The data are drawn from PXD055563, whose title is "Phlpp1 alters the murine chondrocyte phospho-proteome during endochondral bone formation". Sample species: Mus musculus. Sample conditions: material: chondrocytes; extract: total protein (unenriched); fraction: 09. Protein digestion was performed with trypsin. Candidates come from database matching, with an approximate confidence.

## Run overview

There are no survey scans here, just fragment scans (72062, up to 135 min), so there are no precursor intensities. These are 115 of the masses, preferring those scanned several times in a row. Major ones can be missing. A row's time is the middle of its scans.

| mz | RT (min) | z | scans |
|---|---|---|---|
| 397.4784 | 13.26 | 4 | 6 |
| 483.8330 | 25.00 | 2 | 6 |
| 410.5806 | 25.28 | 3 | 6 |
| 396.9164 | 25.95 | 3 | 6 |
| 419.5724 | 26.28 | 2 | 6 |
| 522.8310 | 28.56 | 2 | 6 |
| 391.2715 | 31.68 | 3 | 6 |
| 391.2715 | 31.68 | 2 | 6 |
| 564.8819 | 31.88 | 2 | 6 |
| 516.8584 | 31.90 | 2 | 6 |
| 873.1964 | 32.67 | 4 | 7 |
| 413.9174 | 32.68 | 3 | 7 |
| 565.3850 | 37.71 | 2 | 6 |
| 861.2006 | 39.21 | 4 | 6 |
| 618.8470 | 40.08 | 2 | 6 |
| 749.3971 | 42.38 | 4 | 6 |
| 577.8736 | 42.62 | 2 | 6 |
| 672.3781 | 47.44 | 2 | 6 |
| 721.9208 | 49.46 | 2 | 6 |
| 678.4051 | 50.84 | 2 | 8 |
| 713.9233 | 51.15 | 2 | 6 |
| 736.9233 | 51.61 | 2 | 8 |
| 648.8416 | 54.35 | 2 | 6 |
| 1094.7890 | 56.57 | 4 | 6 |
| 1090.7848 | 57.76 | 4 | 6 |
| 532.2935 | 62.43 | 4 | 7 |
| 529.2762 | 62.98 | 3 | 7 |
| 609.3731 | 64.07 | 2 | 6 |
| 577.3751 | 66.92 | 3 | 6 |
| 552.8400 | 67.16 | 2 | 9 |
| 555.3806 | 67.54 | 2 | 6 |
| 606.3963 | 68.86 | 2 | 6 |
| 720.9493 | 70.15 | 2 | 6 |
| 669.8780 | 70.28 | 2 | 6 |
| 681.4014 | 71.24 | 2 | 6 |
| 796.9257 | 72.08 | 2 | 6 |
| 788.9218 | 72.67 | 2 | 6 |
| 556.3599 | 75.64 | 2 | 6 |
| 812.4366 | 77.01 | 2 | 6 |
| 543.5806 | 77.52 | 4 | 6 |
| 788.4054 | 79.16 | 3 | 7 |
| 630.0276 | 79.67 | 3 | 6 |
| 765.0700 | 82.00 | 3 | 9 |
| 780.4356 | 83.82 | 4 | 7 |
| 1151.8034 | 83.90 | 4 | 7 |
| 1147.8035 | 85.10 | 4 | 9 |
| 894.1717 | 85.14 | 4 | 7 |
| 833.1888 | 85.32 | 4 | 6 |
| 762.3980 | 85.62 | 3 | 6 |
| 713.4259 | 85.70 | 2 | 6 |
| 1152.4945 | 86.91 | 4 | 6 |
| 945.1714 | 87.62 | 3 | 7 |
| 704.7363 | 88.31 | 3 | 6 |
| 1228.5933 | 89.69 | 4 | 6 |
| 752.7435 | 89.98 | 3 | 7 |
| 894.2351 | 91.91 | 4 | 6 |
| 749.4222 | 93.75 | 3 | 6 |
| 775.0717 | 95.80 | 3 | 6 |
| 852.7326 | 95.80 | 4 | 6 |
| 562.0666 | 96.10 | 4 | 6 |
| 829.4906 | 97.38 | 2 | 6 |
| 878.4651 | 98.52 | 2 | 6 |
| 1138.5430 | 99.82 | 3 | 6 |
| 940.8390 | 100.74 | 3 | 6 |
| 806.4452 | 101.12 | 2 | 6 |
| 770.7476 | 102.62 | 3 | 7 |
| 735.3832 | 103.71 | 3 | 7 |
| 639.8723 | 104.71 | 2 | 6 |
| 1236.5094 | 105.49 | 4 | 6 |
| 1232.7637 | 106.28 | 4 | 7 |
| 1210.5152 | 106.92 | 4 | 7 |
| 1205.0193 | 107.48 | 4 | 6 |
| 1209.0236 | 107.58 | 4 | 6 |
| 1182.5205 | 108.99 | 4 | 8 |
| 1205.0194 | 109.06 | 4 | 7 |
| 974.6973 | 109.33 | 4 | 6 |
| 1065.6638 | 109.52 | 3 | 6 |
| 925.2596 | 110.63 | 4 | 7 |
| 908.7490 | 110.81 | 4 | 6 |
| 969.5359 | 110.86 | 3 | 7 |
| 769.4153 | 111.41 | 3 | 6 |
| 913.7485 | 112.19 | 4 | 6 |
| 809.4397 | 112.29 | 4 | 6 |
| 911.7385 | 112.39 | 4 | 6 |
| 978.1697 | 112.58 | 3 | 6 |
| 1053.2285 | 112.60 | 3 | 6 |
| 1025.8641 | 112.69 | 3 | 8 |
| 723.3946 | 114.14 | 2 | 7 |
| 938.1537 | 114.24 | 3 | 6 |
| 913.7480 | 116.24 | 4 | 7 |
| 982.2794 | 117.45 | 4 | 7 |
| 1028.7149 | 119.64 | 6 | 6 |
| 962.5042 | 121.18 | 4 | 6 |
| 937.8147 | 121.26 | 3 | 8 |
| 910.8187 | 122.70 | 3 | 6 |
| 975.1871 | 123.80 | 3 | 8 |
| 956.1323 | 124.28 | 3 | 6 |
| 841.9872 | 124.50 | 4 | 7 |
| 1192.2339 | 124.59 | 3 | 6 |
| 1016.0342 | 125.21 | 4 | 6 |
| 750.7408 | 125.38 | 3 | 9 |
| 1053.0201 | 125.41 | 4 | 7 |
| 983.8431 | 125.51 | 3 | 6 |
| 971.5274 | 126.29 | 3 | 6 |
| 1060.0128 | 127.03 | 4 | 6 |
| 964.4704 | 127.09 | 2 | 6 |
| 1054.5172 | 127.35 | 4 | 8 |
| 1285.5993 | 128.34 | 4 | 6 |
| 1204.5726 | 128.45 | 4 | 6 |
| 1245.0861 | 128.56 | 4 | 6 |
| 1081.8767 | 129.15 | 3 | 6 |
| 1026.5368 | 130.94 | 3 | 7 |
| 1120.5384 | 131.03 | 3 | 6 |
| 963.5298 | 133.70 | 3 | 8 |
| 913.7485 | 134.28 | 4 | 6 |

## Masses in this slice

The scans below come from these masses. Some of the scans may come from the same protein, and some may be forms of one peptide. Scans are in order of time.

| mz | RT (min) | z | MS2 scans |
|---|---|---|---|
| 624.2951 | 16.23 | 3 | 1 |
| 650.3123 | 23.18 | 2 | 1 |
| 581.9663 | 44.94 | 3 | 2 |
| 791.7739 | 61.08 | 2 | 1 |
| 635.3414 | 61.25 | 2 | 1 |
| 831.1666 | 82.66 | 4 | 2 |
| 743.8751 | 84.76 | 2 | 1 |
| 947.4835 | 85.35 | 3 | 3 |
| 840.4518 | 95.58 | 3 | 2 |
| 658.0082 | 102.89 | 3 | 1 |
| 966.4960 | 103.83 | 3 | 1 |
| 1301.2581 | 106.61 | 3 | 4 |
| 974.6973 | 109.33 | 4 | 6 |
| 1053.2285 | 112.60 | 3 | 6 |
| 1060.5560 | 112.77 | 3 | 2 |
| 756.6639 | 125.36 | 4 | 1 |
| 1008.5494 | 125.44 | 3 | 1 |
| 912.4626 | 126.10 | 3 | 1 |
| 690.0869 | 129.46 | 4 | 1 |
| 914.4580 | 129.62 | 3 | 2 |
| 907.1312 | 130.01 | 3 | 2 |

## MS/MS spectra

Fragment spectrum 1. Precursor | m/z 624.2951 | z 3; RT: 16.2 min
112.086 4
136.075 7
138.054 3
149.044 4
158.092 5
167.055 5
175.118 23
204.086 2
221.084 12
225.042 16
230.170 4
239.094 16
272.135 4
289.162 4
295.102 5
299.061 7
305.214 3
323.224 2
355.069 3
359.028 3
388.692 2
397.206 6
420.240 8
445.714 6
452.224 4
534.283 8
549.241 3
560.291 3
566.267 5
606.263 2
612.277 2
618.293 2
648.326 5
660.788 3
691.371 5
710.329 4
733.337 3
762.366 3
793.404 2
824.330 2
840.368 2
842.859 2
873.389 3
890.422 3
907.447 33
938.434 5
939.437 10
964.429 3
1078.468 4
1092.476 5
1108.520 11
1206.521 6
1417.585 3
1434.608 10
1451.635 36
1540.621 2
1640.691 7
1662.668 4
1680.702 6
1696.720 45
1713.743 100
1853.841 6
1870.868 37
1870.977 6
Rank 1: (+304.21)-SGSEQSDNESVQSGR
Match confidence: 40%
Protein: RNA polymerase-associated protein CTR9 homolog (Ctr9, Q62018), if the peptide is right
Peaks accounted for: b(14) = 1696.720 | y(1) = 175.118 | y(11) = 1206.521 | b(8)-NH3 = 1092.476 | y(1)-NH3 = 158.092 | y(10) = 1078.468 | imm(R-NH3) = 112.086 | cleaved tag = 305.214 | y(7) = 762.366 | precursor-H2O+++ = 618.293 | b(5) = 793.404

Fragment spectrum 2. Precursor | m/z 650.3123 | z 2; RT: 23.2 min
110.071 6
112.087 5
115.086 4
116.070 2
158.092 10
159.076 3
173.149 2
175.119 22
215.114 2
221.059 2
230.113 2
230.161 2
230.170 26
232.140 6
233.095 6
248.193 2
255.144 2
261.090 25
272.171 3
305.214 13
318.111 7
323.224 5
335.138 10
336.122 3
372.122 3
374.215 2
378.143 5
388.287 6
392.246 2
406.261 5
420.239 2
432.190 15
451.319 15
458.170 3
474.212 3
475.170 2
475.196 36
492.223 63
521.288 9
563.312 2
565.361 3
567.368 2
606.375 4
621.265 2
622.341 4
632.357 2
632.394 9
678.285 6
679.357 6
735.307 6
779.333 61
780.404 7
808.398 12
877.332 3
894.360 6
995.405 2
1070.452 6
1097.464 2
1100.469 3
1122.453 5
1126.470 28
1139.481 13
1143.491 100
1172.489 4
Rank 1: (+304.21)-TDTGEP(+15.99)M(+15.99)GR
Match confidence: 90%
Protein: Heat shock protein HSP 90-alpha (Hsp90aa1, P07901)
Peaks accounted for: y(4) = 492.223 | y(7) = 779.333 | y(4)-NH3 = 475.196 | y(1) = 175.119 | cleaved tag = 305.214 | b(5) = 808.398 | y(1)-NH3 = 158.092 | b(2) = 521.288 | int P(+15.99)M(+15.99)G = 318.111 | a(5) = 780.404 | b(4) = 679.357 | y(6) = 678.285 | y(2) = 232.140 | y(8) = 894.360 | imm(R-NH3) = 112.087 | b(1) = 406.261 | b(3) = 622.341 | y(4)-H2O = 474.212 | y(8)-NH3 = 877.332 | y(5) = 621.265 | y(2)-NH3 = 215.114

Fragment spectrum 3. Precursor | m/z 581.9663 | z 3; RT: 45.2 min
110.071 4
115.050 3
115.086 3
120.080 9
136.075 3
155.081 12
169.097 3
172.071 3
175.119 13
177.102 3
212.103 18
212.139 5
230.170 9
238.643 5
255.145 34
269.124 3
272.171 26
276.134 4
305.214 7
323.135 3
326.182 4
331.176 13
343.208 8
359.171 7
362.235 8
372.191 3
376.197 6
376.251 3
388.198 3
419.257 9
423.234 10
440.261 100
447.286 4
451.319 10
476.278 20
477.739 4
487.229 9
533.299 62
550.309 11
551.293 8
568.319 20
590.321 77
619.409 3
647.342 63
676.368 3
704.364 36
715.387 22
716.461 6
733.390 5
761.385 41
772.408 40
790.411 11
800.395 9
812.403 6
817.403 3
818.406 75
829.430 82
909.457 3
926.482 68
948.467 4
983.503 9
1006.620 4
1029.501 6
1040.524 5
Rank 1: (+304.21)-GGGGGGGGGPGGFQPAPR
Match confidence: 99%
Protein: Transcriptional regulator protein Pur-beta (Purb, O35295)
Peaks accounted for: y(4) = 440.261 | y(8) = 829.430 | b(5) = 590.321 | b(9) = 818.406 | y(9) = 926.482 | b(6) = 647.342 | b(4) = 533.299 | b(8) = 761.385 | y(7) = 772.408 | b(7) = 704.364 | y(2)-NH3 = 255.145 | y(2) = 272.171 | y(6) = 715.387 | b(3) = 476.278 | y(5) = 568.319 | int GGP = 212.103 | y(1) = 175.119 | int GP = 155.081 | a(9) = 790.411 | y(4)-NH3 = 423.234 | imm(F) = 120.080 | y(10) = 983.503 | int PGGFQ = 487.229 | b(9)-H2O = 800.395 | b(2) = 419.257 | y(5)-NH3 = 551.293 | y(3) = 343.208 | b(1) = 362.235 | cleaved tag = 305.214 | int PGGF = 359.171 | y(8)-NH3 = 812.403 | b(12) = 1029.501 | a(8) = 733.390 | y(11) = 1040.524 | int FQ = 276.134 | y(3)-NH3 = 326.182 | int GGG = 172.071 | y(9)-NH3 = 909.457 | a(7) = 676.368 | int GG = 115.050 | int PA = 169.097 | int GGGP = 269.124

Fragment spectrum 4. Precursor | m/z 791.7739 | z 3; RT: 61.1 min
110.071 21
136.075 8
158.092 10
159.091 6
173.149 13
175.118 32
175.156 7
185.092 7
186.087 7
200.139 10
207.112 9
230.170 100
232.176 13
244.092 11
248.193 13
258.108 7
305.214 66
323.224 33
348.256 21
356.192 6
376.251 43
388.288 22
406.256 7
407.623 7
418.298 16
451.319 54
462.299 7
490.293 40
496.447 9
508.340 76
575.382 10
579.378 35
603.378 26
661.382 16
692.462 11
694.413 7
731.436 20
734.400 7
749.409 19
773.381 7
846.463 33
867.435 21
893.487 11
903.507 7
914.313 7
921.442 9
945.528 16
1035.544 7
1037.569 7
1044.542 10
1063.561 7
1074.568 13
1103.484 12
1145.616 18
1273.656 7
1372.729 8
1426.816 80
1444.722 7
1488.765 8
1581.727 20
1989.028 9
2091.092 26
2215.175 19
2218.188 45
Rank 1: (+304.21)-ANIQDVEK(+304.21)DEDGK(+304.21)
Match confidence: 99%
Protein: High mobility group nucleosome-binding domain-containing protein 5 (Hmgn5, Q9JL35)
Peaks accounted for: y(2) = 508.340 | cleaved tag = 305.214 | y(1) = 451.319 | b(1) = 376.251 | b(2) = 490.293 | b(5) = 846.463 | b(3) = 603.378 | a(1) = 348.256 | y(5) = 867.435 | b(4) = 731.436 | b(6) = 945.528 | b(7) = 1074.568 | a(3) = 575.382 | y(4)-H2O = 734.400 | a(2) = 462.299 | int NIQ = 356.192

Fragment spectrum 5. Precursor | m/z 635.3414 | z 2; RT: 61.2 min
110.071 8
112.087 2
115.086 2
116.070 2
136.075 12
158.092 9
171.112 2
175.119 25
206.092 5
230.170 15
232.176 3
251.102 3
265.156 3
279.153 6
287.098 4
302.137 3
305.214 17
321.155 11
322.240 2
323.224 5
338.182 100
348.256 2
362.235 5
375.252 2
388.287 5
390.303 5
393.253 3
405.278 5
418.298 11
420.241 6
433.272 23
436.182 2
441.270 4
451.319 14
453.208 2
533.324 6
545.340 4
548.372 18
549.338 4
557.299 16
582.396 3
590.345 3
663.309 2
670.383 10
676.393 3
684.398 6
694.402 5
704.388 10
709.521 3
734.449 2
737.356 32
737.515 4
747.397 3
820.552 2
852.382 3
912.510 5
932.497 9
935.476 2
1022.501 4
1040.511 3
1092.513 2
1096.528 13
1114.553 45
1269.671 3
Rank 1: (+304.21)-IDGNLDYR
Match confidence: 99%
Protein: RNA polymerase-associated protein CTR9 homolog (Ctr9, Q62018)
Peaks accounted for: y(2) = 338.182 | y(6) = 737.356 | y(1) = 175.119 | cleaved tag = 305.214 | imm(Y) = 136.075 | y(2)-NH3 = 321.155 | b(1) = 418.298 | b(4) = 704.388 | b(6) = 932.497 | y(1)-NH3 = 158.092 | b(2) = 533.324 | a(1) = 390.303 | int DGN = 287.098 | y(7) = 852.382 | precursor = 1269.671 | b(3) = 590.345 | a(4) = 676.393 | y(3)-NH3 = 436.182 | y(3) = 453.208 | imm(R-NH3) = 112.087 | y(5)-NH3 = 663.309

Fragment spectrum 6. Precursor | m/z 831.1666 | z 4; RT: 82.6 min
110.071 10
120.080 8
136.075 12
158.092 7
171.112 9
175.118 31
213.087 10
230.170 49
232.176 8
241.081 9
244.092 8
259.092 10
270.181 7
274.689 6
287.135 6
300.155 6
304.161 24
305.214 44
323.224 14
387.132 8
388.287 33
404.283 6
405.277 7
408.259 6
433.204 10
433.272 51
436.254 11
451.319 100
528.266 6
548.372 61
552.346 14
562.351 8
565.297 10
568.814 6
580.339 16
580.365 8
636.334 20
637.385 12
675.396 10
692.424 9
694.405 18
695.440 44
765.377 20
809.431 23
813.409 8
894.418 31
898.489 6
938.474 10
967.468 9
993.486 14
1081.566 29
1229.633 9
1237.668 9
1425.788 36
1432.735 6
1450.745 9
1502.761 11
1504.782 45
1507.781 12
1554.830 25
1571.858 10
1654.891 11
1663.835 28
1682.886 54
Rank 1: (+304.21)-MEAEEVK(+304.21)EQINEDTEEDGGEK(+304.21)
Match confidence: 99%
Protein: High mobility group nucleosome-binding domain-containing protein 5 (Hmgn5, Q9JL35)
Peaks accounted for: y(1) = 451.319 | b(9) = 1682.886 | cleaved tag = 305.214 | b(7) = 1425.788 | b(5) = 894.418 | b(8) = 1554.830 | y(5) = 809.431 | b(4) = 765.377 | b(3) = 636.334 | y(4) = 694.405 | b(6) = 993.486 | y(3) = 637.385 | b(1) = 436.254 | a(9) = 1654.891 | b(2) = 565.297 | y(6) = 938.474 | int GGE = 244.092 | y(2)-H2O = 562.351 | y(2) = 580.365 | a(1) = 408.259 | b(10)++ = 898.489

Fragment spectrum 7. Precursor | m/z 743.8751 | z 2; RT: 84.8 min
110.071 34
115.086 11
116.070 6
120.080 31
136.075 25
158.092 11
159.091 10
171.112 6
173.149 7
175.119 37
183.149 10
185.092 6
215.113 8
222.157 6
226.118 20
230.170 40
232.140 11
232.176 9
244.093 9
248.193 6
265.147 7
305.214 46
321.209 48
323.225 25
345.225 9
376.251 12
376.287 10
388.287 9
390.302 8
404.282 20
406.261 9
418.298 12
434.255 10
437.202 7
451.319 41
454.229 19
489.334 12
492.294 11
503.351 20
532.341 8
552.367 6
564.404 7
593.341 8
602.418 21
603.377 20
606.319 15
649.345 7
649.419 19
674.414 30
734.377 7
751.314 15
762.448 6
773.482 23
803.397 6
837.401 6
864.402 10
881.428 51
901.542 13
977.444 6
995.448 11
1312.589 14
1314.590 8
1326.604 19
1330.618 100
Rank 1: (+304.21)-WDQC(+57.02)TFLGR
Match confidence: 99%
Protein: Sideroflexin-2 (Sfxn2, Q925N2)
Peaks accounted for: y(7) = 881.428 | cleaved tag = 305.214 | y(1) = 175.119 | imm(F) = 120.080 | b(2) = 606.319 | y(2) = 232.140 | b(5) = 995.448 | y(1)-NH3 = 158.092 | y(4) = 492.294 | y(7)-NH3 = 864.402 | imm(W) = 159.091 | y(3) = 345.225 | y(5) = 593.341 | y(2)-NH3 = 215.113 | b(3) = 734.377 | b(5)-H2O = 977.444

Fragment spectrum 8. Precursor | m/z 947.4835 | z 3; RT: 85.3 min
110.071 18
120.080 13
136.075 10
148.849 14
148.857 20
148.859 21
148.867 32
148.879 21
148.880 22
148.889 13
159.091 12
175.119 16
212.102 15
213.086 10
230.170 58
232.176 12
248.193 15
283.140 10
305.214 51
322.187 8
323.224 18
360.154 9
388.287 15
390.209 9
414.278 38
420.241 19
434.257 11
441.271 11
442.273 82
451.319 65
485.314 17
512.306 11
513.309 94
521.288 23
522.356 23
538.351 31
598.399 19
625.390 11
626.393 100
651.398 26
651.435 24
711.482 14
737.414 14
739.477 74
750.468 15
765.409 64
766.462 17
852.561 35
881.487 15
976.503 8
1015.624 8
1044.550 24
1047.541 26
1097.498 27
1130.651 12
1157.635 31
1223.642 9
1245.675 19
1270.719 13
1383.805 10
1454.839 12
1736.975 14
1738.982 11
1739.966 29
Rank 1: (+304.21)-DTPFPNAWQGQGEETQVEAK(+304.21)
Match confidence: 90%
Protein: Adipocyte enhancer-binding protein 1 (Aebp1, Q640N1)
Peaks accounted for: y(1) = 451.319 | b(4) = 765.409 | cleaved tag = 305.214 | b(7) = 1047.541 | y(3) = 651.398 | y(2) = 522.356 | b(2) = 521.288 | b(1) = 420.241 | y(4) = 750.468 | a(4) = 737.414 | imm(F) = 120.080 | imm(W) = 159.091 | b(6) = 976.503

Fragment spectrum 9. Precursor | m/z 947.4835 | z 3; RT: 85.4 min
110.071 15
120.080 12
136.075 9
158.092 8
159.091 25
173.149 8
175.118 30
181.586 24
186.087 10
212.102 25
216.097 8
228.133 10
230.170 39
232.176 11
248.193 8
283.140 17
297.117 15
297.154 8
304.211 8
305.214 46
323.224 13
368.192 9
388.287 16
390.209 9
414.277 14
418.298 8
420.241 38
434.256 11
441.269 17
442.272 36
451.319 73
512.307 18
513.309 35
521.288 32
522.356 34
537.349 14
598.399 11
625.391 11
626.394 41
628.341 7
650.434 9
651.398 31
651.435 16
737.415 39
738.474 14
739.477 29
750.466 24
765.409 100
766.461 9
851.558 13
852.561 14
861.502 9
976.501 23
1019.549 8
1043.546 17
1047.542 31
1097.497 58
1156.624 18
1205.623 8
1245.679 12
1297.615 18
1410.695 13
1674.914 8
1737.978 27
Same precursor as scan 8 and at about the same time. Shared peaks include scan 8's b(2), b(4), b(6), b(7), y(1), y(2), y(3) and y(4).
Rank 1: (+304.21)-DTPFPNAWQGQGEETQVEAK(+304.21)
Match confidence: 90%
Protein: Adipocyte enhancer-binding protein 1 (Aebp1, Q640N1)
Peaks accounted for: b(4) = 765.409 | y(1) = 451.319 | cleaved tag = 305.214 | a(4) = 737.415 | b(1) = 420.241 | y(2) = 522.356 | b(2) = 521.288 | y(3) = 651.398 | b(7) = 1047.542 | imm(W) = 159.091 | y(4) = 750.466 | b(6) = 976.501 | int PNA = 283.140 | imm(F) = 120.080 | y(5)-NH3 = 861.502 | a(7) = 1019.549

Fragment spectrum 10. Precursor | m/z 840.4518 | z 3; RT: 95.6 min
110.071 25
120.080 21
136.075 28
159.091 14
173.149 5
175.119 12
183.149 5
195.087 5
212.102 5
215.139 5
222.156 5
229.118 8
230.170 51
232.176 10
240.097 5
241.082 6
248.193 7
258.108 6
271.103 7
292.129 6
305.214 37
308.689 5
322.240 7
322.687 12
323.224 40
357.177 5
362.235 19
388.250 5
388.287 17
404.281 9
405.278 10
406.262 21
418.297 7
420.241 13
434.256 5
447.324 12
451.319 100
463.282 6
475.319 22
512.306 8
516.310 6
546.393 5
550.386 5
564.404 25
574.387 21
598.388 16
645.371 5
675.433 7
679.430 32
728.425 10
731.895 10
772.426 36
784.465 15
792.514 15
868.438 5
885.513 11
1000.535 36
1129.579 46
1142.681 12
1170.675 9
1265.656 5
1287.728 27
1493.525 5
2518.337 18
Rank 1: (+304.21)-DK(+304.21)GNFYEASDWFK(+304.21)
Match confidence: 99%
Protein: RNA polymerase-associated protein CTR9 homolog (Ctr9, Q62018)
Peaks accounted for: y(1) = 451.319 | cleaved tag = 305.214 | imm(Y) = 136.075 | imm(F) = 120.080 | y(2) = 598.388 | y(3) = 784.465 | imm(W) = 159.091 | b(1) = 420.241 | a(5) = 1142.681 | b(7)++ = 731.895 | b(5) = 1170.675 | b(4)++ = 512.306 | b(10)++ = 868.438

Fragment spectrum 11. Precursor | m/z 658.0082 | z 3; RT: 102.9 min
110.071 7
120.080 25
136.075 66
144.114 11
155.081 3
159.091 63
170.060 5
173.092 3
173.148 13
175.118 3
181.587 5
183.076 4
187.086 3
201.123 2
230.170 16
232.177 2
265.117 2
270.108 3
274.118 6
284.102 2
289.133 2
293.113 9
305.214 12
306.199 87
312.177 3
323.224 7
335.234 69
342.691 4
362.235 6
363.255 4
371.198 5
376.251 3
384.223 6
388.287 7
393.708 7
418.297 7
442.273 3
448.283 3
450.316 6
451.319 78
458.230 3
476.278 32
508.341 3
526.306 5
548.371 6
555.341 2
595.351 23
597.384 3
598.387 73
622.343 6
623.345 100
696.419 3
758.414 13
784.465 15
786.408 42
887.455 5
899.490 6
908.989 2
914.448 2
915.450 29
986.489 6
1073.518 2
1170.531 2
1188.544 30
Against scan 10, this peptide measures about 547.33 Da lighter. Shared peaks include scan 10's y(1), y(2) and y(3). Shifted by that mass: scan 10's b(5) to 623.345 (b(3) here).
Rank 1: (+304.21)-GNFYEASDWFK(+304.21)
Match confidence: 99%
Protein: RNA polymerase-associated protein CTR9 homolog (Ctr9, Q62018)
Peaks accounted for: b(3) = 623.345 | y(1) = 451.319 | y(2) = 598.387 | imm(Y) = 136.075 | imm(W) = 159.091 | b(4) = 786.408 | b(2) = 476.278 | b(8) = 1188.544 | b(5) = 915.450 | imm(F) = 120.080 | a(3) = 595.351 | y(3) = 784.465 | a(4) = 758.414 | cleaved tag = 305.214 | int YE = 293.113 | b(6) = 986.489 | b(1) = 362.235 | y(4) = 899.490 | y(3)-NH3++ = 384.223 | a(5) = 887.455 | a(2) = 448.283 | b(7) = 1073.518 | int YE-CO = 265.117 | b(8)-H2O = 1170.531

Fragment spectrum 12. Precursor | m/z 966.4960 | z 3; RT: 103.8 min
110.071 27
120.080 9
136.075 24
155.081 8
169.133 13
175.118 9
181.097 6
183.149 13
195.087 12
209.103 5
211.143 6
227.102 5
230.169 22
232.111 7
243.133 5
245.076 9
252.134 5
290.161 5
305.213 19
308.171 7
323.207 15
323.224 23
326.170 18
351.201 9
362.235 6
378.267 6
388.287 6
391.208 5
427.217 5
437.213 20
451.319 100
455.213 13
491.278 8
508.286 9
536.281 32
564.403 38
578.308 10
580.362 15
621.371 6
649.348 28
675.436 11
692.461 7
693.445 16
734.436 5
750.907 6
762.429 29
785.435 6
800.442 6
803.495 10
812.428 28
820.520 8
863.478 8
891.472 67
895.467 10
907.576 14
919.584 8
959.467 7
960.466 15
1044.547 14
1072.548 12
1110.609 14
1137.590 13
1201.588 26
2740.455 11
Rank 1: HGLEVIYM(+15.99)IEPIDEYC(+57.02)VQQLK(+304.21)
Match confidence: 99%
Protein: Heat shock protein HSP 90-alpha (Hsp90aa1, P07901)
Peaks accounted for: y(1) = 451.319 | y(2) = 564.403 | b(5) = 536.281 | b(7) = 812.428 | imm(H) = 110.071 | b(10) = 1201.588 | imm(Y) = 136.075 | b(4) = 437.213 | cleaved tag = 305.213 | int PID = 326.170 | a(9) = 1044.547 | b(10)-CH4SO = 1137.590 | int EPID = 455.213 | int PI-CO = 183.149 | b(9) = 1072.548 | b(2) = 195.087 | y(3)-NH3 = 675.436 | y(4)-NH3 = 803.495 | b(8)-CH4SO = 895.467 | a(5) = 508.286 | int DE = 245.076 | y(5) = 919.584 | y(4) = 820.520 | y(3) = 692.461 | b(8) = 959.467 | b(3) = 308.171 | int PI = 211.143 | int EP = 227.102 | b(3)-H2O = 290.161 | int LE = 243.133

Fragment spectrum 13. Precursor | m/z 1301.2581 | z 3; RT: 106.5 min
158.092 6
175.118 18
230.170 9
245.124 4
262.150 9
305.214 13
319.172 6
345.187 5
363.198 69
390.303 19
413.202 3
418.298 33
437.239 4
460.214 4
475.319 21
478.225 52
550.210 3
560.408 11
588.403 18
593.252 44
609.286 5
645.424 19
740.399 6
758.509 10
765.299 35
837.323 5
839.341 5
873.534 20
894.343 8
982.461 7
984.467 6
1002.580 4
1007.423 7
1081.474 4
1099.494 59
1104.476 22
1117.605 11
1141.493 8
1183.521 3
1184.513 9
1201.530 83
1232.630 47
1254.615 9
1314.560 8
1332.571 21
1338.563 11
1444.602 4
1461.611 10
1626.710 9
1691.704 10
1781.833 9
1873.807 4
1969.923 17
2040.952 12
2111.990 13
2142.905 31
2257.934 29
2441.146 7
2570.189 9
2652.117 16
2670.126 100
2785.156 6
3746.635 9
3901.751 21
Rank 1: (+304.21)-LGLGIDEDDPTVDDTSAAVTEEMPPLEGDDDTSR and a sodium ion in place of a proton (+21.982 Da), position not fixed by the fragments
Match confidence: 90%
Protein: Heat shock protein HSP 90-alpha (Hsp90aa1, P07901)
Peaks accounted for: y(25) = 2670.126 | y(11) = 1201.530 | y(3) = 363.198 | y(4) = 478.225 | b(9) = 1232.630 | y(5) = 593.252 | y(7) = 765.299 | b(1) = 418.298 | y(21) = 2257.934 | y(10) = 1104.476 | y(12) = 1332.571 | b(2) = 475.319 | precursor = 3901.751 | b(6) = 873.534 | a(1) = 390.303 | b(4) = 645.424 | y(1) = 175.118 | b(3) = 588.403 | b(16) = 1969.923 | y(25)-H2O = 2652.117 | cleaved tag = 305.214 | b(18) = 2111.990 | b(17) = 2040.952 | a(3) = 560.408 | b(8) = 1117.605 | b(5) = 758.509 | y(13) = 1461.611 | y(15) = 1691.704 | y(2) = 262.150 | b(22) = 2570.189 | b(14) = 1781.833 | y(11)-NH3 = 1184.513 | y(8) = 894.343 | y(12)-H2O = 1314.560 | b(21) = 2441.146 | y(9) = 1007.423 | y(26) = 2785.156 | y(1)-NH3 = 158.092 | y(3)-H2O = 345.187 | int PPLEGD = 609.286 | int PPLE = 437.239 | y(4)-H2O = 460.214 | b(7) = 1002.580 | y(2)-NH3 = 245.124 | int PTVDD(+21.98) = 550.210 | int DPTV = 413.202 | y(11)-H2O = 1183.521

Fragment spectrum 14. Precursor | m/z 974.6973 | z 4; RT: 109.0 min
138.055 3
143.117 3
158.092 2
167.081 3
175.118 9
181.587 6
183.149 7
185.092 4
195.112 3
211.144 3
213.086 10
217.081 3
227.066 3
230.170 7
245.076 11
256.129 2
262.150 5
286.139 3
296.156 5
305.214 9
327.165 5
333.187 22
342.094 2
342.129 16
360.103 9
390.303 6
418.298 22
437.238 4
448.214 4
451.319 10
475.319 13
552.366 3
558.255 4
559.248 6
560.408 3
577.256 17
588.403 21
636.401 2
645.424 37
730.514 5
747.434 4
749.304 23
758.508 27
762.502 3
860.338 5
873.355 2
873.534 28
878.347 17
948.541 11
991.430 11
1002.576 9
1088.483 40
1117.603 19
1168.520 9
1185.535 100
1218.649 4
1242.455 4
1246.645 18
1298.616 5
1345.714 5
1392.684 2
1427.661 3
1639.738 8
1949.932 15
Relative to scan 13, the neutral mass is about 5.99 Da lighter. Recurring here: that scan's b(3), b(4), b(5), b(6), b(7), b(8), y(1) and y(2).
Rank 1: (+304.21)-LGLGIDEDDPTVDDTSAAVTEEM(+15.99)PPLEGDDDTSR
Match confidence: 75%
Lower-ranked matches: (+304.21)-LGLGIDEDDP(+15.99)TVDDTSAAVTEEMPPLEGDDDTSR - 5%; (+304.21)-LGLGIDEDDPTVDDTSAAVTEEMP(+15.99)PLEGDDDTSR - 5%; (+304.21)-LGLGIDEDDPTVDDTSAAVTEEMPP(+15.99)LEGDDDTSR - 5%
The peaks do not settle the modification site.
Protein: Heat shock protein HSP 90-alpha (Hsp90aa1, P07901)
Peaks accounted for (first sequence): b(4) = 645.424 | b(6) = 873.534 | b(5) = 758.508 | b(1) = 418.298 | b(3) = 588.403 | b(8) = 1117.603 | b(2) = 475.319 | y(1) = 175.118 | int DED = 360.103 | b(7) = 1002.576 | cleaved tag = 305.214 | a(1) = 390.303 | y(2) = 262.150 | a(5) = 730.514 | int PPLE = 437.238 | a(3) = 560.408 | int GID = 286.139 | y(1)-NH3 = 158.092 | int DED-H2O = 342.094

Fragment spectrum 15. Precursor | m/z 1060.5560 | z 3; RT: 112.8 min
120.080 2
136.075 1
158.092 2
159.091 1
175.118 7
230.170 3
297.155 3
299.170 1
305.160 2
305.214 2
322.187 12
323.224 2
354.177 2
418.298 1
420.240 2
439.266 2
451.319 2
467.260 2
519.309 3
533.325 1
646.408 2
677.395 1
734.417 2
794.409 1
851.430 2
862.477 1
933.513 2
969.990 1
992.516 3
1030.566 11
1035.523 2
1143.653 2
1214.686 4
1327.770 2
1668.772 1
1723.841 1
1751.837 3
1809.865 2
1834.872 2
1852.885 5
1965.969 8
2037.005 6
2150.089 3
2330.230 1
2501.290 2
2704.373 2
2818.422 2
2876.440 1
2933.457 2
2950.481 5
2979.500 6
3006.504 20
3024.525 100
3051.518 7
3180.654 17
Rank 1: unidentified

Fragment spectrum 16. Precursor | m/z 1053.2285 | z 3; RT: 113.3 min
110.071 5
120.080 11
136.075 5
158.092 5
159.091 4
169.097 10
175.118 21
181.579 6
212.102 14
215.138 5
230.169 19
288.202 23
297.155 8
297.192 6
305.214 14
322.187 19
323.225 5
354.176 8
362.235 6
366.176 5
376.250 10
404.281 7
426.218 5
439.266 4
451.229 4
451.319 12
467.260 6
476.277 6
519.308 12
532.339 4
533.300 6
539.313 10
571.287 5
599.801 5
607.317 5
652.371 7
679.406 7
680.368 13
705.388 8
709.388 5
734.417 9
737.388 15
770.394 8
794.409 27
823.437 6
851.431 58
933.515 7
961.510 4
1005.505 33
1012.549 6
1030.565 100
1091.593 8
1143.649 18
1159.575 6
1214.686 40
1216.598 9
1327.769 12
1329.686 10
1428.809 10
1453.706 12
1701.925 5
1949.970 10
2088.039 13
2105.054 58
Rank 1: (+304.21)-GGGGFGGGPGPGGLQSGQTIALPAQGLIEFR
Match confidence: 99%
Protein: Transcriptional regulator protein Pur-beta (Purb, O35295)
Peaks accounted for: y(9) = 1030.565 | b(8) = 851.431 | y(11) = 1214.686 | b(10) = 1005.505 | b(7) = 794.409 | y(1) = 175.118 | y(2) = 322.187 | y(10) = 1143.649 | b(6) = 737.388 | cleaved tag = 305.214 | int GGP = 212.102 | b(5) = 680.368 | y(12) = 1327.769 | imm(F) = 120.080 | y(13) = 1428.809 | b(14) = 1329.686 | int PA = 169.097 | b(13) = 1216.598 | y(6) = 734.417 | int PAQ = 297.155 | int PAQG = 354.176 | y(8) = 933.515 | a(5) = 652.371 | b(12) = 1159.575 | y(8)++ = 467.260 | b(4) = 533.300 | b(1) = 362.235 | a(8) = 823.437 | y(9)-H2O = 1012.549 | b(3) = 476.277 | int TI = 215.138 | int PGPGG = 366.176 | y(1)-NH3 = 158.092 | y(3) = 451.229

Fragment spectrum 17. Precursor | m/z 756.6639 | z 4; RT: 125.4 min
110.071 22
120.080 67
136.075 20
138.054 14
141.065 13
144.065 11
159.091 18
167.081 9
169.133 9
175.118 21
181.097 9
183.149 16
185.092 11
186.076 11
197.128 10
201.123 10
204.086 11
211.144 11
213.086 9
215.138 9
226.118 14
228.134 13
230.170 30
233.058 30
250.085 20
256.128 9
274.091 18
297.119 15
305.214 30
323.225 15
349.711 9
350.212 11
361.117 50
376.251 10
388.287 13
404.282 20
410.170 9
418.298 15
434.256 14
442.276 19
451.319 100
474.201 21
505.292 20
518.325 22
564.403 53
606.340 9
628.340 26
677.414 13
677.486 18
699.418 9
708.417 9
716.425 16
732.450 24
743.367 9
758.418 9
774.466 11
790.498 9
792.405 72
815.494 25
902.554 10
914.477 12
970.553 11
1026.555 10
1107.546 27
Rank 1: (+304.21)-EATADISDVWLNLAHIYVEQK(+304.21)
Match confidence: 90%
Protein: RNA polymerase-associated protein CTR9 homolog (Ctr9, Q62018)
Peaks accounted for: y(1) = 451.319 | b(5) = 792.405 | cleaved tag = 305.214 | b(8) = 1107.546 | imm(H) = 110.071 | imm(Y) = 136.075 | b(2) = 505.292 | imm(W) = 159.091 | b(1) = 434.256 | y(5) = 970.553 | y(3) = 708.417 | b(3) = 606.340

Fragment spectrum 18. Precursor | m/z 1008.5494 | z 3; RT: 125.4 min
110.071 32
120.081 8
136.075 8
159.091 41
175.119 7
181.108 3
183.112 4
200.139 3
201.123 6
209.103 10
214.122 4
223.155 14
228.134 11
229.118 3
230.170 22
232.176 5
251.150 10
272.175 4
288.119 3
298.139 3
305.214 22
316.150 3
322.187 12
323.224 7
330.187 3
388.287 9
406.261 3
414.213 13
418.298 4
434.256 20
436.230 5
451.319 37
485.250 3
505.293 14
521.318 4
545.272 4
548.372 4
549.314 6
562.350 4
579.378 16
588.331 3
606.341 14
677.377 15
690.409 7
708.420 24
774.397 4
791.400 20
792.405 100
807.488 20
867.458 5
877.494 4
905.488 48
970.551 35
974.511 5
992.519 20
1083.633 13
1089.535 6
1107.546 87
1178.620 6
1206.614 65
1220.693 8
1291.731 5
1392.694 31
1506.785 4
The same neutral mass as scan 17, in a different charge state and at about the same time. Shared peaks include scan 17's b(1), b(2), b(3), b(5), b(8), y(1), y(3) and y(5).
Rank 1: (+304.21)-EATADISDVWLNLAHIYVEQK(+304.21)
Match confidence: 99%
Protein: RNA polymerase-associated protein CTR9 homolog (Ctr9, Q62018)
Peaks accounted for: b(5) = 792.405 | b(8) = 1107.546 | b(9) = 1206.614 | b(6) = 905.488 | imm(W) = 159.091 | y(1) = 451.319 | y(5) = 970.551 | imm(H) = 110.071 | b(10) = 1392.694 | y(3) = 708.420 | cleaved tag = 305.214 | b(7) = 992.519 | b(1) = 434.256 | y(4) = 807.488 | y(2) = 579.378 | b(4) = 677.377 | b(3) = 606.341 | b(2) = 505.293 | int HI-CO = 223.155 | int WLN = 414.213 | y(6) = 1083.633 | int LAH = 322.187 | int LN = 228.134 | int AH = 209.103 | int HI = 251.150 | imm(Y) = 136.075 | y(7) = 1220.693 | y(3)-H2O = 690.409 | b(8)-H2O = 1089.535 | int IS = 201.123 | a(9) = 1178.620 | y(8) = 1291.731 | b(7)-H2O = 974.511 | int NLAH = 436.230 | b(5)-H2O = 774.397 | a(6) = 877.494 | y(2)-NH3 = 562.350 | int IS-H2O = 183.112 | int AHIY = 485.250 | int LN-CO = 200.139 | a(1) = 406.261 | int DI = 229.118 | int TAD = 288.119 | int DIS = 316.150 | b(3)-H2O = 588.331 | int AH-CO = 181.108 | int DIS-H2O = 298.139

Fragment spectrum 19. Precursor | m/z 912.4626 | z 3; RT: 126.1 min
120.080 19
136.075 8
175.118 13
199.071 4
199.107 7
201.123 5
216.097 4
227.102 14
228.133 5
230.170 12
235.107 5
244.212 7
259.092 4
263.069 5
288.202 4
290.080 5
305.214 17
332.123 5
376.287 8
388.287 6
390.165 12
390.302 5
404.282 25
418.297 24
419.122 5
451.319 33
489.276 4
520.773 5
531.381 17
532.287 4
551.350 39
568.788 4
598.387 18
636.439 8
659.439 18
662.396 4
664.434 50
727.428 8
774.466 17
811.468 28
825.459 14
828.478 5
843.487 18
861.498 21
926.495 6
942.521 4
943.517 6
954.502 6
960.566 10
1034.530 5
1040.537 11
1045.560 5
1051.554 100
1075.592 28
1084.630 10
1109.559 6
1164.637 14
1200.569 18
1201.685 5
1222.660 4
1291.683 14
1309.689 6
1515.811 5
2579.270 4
Rank 1: (+304.21)-VFIM(+15.99)DNC(+57.02)EELIPEYLNFIR
Match confidence: 99%
Protein: Heat shock protein HSP 90-alpha (Hsp90aa1, P07901)
Peaks accounted for: y(8) = 1051.554 | b(3) = 664.434 | b(2) = 551.350 | b(4) = 811.468 | b(1) = 404.282 | imm(F) = 120.080 | b(7) = 1200.569 | cleaved tag = 305.214 | y(6) = 825.459 | int PE = 227.102 | y(9) = 1164.637 | y(1) = 175.118 | int PEY = 390.165 | b(6) = 1040.537 | a(1) = 376.287 | imm(Y) = 136.075 | a(3) = 636.439 | int PE-CO = 199.107 | b(5) = 926.495 | y(7) = 954.502 | y(8)-NH3 = 1034.530 | int LN = 228.133 | int C(+57.02)E = 290.080 | int C(+57.02)EE = 419.122 | int M(+15.99)D = 263.069 | y(5) = 662.396 | int EE = 259.092 | y(2) = 288.202 | y(4)-NH3 = 532.287

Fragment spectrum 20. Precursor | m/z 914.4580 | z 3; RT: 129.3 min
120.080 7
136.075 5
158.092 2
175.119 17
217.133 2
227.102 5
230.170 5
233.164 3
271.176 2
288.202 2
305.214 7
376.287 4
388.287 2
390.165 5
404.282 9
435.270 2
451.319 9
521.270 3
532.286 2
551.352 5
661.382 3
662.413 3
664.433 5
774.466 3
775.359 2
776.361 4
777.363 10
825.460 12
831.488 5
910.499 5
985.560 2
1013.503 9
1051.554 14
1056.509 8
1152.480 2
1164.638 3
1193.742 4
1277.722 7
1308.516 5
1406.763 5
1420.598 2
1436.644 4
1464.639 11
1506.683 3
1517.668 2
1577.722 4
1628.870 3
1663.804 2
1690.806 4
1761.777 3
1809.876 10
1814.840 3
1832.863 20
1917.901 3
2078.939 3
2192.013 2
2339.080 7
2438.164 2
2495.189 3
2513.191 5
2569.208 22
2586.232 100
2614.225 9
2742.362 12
Compared with scan 19, this peptide measures about 5.99 Da heavier. Shared peaks include that scan's b(1), b(2), b(3), y(1), y(2), y(6), y(8) and y(9).
Rank 1: (+304.21)-VFIMDNC(+57.02)EELIPEYLNFIR with a sodium ion in place of a proton (+21.982 Da); the site is not settled
Match confidence: 90%
Protein: Heat shock protein HSP 90-alpha (Hsp90aa1, P07901)
Peaks accounted for: y(1) = 175.119 | y(8) = 1051.554 | y(6) = 825.460 | b(9) = 1464.639 | y(14) = 1809.876 | b(1) = 404.282 | imm(F) = 120.080 | y(10) = 1277.722 | cleaved tag = 305.214 | int PEY = 390.165 | b(3) = 664.433 | imm(Y) = 136.075 | b(2) = 551.352 | y(11) = 1406.763 | a(9) = 1436.644 | a(1) = 376.287 | b(10) = 1577.722 | b(11) = 1690.806 | y(9) = 1164.638 | y(2) = 288.202 | y(2)-NH3 = 271.176 | y(4)-NH3 = 532.286 | y(1)-NH3 = 158.092 | y(3) = 435.270

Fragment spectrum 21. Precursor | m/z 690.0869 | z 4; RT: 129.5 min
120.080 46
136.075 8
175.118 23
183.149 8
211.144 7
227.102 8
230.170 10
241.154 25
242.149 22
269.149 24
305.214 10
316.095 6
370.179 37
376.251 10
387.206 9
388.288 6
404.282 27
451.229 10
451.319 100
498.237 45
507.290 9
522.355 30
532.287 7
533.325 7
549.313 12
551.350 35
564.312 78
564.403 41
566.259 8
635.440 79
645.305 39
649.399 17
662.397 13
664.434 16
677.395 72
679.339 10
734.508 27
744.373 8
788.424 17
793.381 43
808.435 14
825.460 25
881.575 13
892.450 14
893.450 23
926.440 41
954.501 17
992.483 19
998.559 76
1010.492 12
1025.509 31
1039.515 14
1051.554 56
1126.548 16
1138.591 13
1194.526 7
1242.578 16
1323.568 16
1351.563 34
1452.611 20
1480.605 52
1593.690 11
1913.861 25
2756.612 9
Relative to scan 20, the neutral mass is about 15.97 Da heavier. Recurring here: scan 20's b(1), b(2), b(3), y(1), y(6) and y(8). Moved by the same mass: that scan's b(9) to 1480.605, b(10) to 1593.690.
Rank 1: (+304.21)-VFIMDNC(+57.02)EELIPEYLNFIR with a calcium ion in place of two protons (+37.947 Da) (unlocalised)
Match confidence: 90%
Protein: Heat shock protein HSP 90-alpha (Hsp90aa1, P07901)
Peaks accounted for: y(8) = 1051.554 | b(9) = 1480.605 | imm(F) = 120.080 | b(2) = 551.350 | b(8) = 1351.563 | b(1) = 404.282 | y(6) = 825.460 | y(1) = 175.118 | a(9) = 1452.611 | y(7) = 954.501 | b(3) = 664.434 | a(8) = 1323.568 | y(6)-NH3 = 808.435 | y(5) = 662.397 | y(4) = 549.313 | b(10) = 1593.690 | cleaved tag = 305.214 | imm(Y) = 136.075 | y(4)-NH3 = 532.287

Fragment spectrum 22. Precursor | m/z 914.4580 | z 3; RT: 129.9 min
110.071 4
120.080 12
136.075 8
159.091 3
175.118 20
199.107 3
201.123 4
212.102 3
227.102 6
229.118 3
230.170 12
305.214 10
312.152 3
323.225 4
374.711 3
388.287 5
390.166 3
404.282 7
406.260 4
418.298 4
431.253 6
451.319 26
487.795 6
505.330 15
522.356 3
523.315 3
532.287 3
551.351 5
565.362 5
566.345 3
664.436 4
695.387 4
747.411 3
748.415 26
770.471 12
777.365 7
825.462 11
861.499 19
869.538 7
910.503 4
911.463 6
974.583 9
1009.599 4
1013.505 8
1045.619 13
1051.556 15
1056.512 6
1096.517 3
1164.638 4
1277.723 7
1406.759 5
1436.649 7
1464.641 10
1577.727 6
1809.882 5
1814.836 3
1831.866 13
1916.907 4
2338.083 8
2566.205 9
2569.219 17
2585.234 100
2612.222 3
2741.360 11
Same precursor as scan 20. A modification may sit on another residue here, which would move the fragments between the two sites. Recurring here: that scan's b(9), b(10), y(1), y(6), y(8), y(9), y(10) and y(11).
Rank 1: (+304.21)-VFIMDNC(+57.02)EELIPEYLNFIR plus a sodium ion in place of a proton (+21.982 Da), site not determined
Match confidence: 90%
Protein: Heat shock protein HSP 90-alpha (Hsp90aa1, P07901)
Peaks accounted for: y(1) = 175.118 | y(8) = 1051.556 | y(14) = 1831.866 | imm(F) = 120.080 | precursor = 2741.360 | y(6) = 825.462 | cleaved tag = 305.214 | b(9) = 1464.641 | imm(Y) = 136.075 | y(18) = 2338.083 | a(9) = 1436.649 | b(1) = 404.282 | y(10) = 1277.723 | b(10) = 1577.727 | y(11) = 1406.759 | b(2) = 551.351 | b(3) = 664.436 | b(13) = 1916.907 | y(9) = 1164.638 | b(5) = 910.503 | y(4)-NH3 = 532.287 | int PEY = 390.166 | y(14)-NH3 = 1814.836

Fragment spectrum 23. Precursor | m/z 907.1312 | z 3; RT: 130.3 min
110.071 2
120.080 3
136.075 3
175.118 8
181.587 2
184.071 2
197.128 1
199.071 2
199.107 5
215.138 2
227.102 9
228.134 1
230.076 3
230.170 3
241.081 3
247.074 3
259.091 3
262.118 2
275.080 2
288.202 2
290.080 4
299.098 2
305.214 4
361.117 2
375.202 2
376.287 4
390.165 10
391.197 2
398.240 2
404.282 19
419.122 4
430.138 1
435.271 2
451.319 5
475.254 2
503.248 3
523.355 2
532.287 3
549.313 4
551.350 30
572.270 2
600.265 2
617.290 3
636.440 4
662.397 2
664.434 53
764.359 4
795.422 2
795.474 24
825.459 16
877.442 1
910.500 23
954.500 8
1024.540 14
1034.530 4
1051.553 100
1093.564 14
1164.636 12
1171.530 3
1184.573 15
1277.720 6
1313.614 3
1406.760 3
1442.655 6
Compared with scan 19, the neutral mass is about 15.99 Da lighter. The peaks in common include that scan's b(3), y(1), y(2), y(5), y(6), y(7), y(8) and y(9). Moved by the same mass: that scan's b(4) to 795.474, b(5) to 910.500, b(6) to 1024.540, b(7) to 1184.573.
Rank 1: (+304.21)-VFIMDNC(+57.02)EELIPEYLNFIR
Match confidence: 99%
Protein: Heat shock protein HSP 90-alpha (Hsp90aa1, P07901)
Peaks accounted for: y(8) = 1051.553 | b(3) = 664.434 | b(2) = 551.350 | b(4) = 795.474 | b(5) = 910.500 | b(1) = 404.282 | y(6) = 825.459 | b(7) = 1184.573 | b(6) = 1024.540 | y(9) = 1164.636 | int PEY = 390.165 | int PE = 227.102 | y(1) = 175.118 | y(7) = 954.500 | b(9) = 1442.655 | y(10) = 1277.720 | int PE-CO = 199.107 | a(1) = 376.287 | a(3) = 636.440 | y(8)-NH3 = 1034.530 | int C(+57.02)EE = 419.122 | cleaved tag = 305.214 | int C(+57.02)E = 290.080 | y(4) = 549.313 | int PEYLNF = 764.359 | y(11) = 1406.760 | int DN = 230.076 | int EE = 259.091 | imm(F) = 120.080 | imm(Y) = 136.075 | int MD = 247.074 | y(4)-NH3 = 532.287 | b(8) = 1313.614 | int PEYLN = 617.290 | int EE-H2O = 241.081 | int IPEY = 503.248 | int MDN = 361.117 | y(5) = 662.397 | int YLN = 391.197 | int LNF = 375.202 | int NF = 262.118 | y(2) = 288.202 | int NC(+57.02) = 275.080 | y(3) = 435.271 | a(2) = 523.355 | int LN = 228.134

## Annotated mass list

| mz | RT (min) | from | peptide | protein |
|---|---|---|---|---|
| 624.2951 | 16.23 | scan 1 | (+304.21)-SGSEQSDNESVQSGR (only a guess) | Ctr9, if the peptide is right |
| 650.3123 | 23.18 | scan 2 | (+304.21)-TDTGEP(+15.99)M(+15.99)GR | Hsp90aa1 |
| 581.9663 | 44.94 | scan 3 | (+304.21)-GGGGGGGGGPGGFQPAPR | Purb |
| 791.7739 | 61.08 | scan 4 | (+304.21)-ANIQDVEK(+304.21)DEDGK(+304.21) | Hmgn5 |
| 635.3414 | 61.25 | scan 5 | (+304.21)-IDGNLDYR | Ctr9 |
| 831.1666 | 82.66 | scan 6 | (+304.21)-MEAEEVK(+304.21)EQINEDTEEDGGEK(+304.21) | Hmgn5 |
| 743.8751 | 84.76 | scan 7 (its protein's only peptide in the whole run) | (+304.21)-WDQC(+57.02)TFLGR | Sfxn2 (rests on one peptide) |
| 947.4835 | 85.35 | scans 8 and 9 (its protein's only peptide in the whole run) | (+304.21)-DTPFPNAWQGQGEETQVEAK(+304.21) | Aebp1 (rests on one peptide) |
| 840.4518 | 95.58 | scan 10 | (+304.21)-DK(+304.21)GNFYEASDWFK(+304.21) | Ctr9 |
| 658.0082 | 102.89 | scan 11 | (+304.21)-GNFYEASDWFK(+304.21) | Ctr9 |
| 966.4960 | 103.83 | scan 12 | HGLEVIYM(+15.99)IEPIDEYC(+57.02)VQQLK(+304.21) | Hsp90aa1 |
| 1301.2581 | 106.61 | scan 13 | (+304.21)-LGLGIDEDDPTVDDTSAAVTEEMPPLEGDDDTSR and a sodium ion in place of a proton (+21.982 Da), position not fixed by the fragments | Hsp90aa1 |
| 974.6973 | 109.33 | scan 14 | (+304.21)-LGLGIDEDDPTVDDTSAAVTEEM(+15.99)PPLEGDDDTSR (site uncertain) | Hsp90aa1 |
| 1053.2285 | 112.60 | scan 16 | (+304.21)-GGGGFGGGPGPGGLQSGQTIALPAQGLIEFR | Purb |
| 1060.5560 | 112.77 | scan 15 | unlabelled | - |
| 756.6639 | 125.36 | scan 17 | (+304.21)-EATADISDVWLNLAHIYVEQK(+304.21) | Ctr9 |
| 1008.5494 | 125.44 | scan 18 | (+304.21)-EATADISDVWLNLAHIYVEQK(+304.21) | Ctr9 |
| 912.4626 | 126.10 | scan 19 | (+304.21)-VFIM(+15.99)DNC(+57.02)EELIPEYLNFIR | Hsp90aa1 |
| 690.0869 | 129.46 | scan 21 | (+304.21)-VFIMDNC(+57.02)EELIPEYLNFIR with a calcium ion in place of two protons (+37.947 Da); the site is not settled | Hsp90aa1 |
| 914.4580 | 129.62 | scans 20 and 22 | (+304.21)-VFIMDNC(+57.02)EELIPEYLNFIR and a sodium ion in place of a proton (+21.982 Da), position not fixed by the fragments | Hsp90aa1 |
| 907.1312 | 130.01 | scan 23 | (+304.21)-VFIMDNC(+57.02)EELIPEYLNFIR | Hsp90aa1 |

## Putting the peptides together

- Scans 2, 12, 13, 14, 19, 20, 21, 22 and 23: 4 peptides of Heat shock protein HSP 90-alpha (Hsp90aa1, P07901). These scans cover residues 174-182, 369-387, 515-535 and 695-728 of its 733 residues.
- Scans 3 and 16: 2 peptides of Transcriptional regulator protein Pur-beta (Purb, O35295). These scans cover residues 11-28 and 165-195 of its 324 residues.
- Scans 4 and 6: 2 peptides of High mobility group nucleosome-binding domain-containing protein 5 (Hmgn5, Q9JL35). These scans cover residues 92-112 and 127-139 of its 406 residues.
- Scans 5, 10, 11, 17 and 18: 4 peptides of RNA polymerase-associated protein CTR9 homolog (Ctr9, Q62018). These scans cover residues 69-76, 543-555 and 675-695 of its 1173 residues. Scan 1 may belong here too.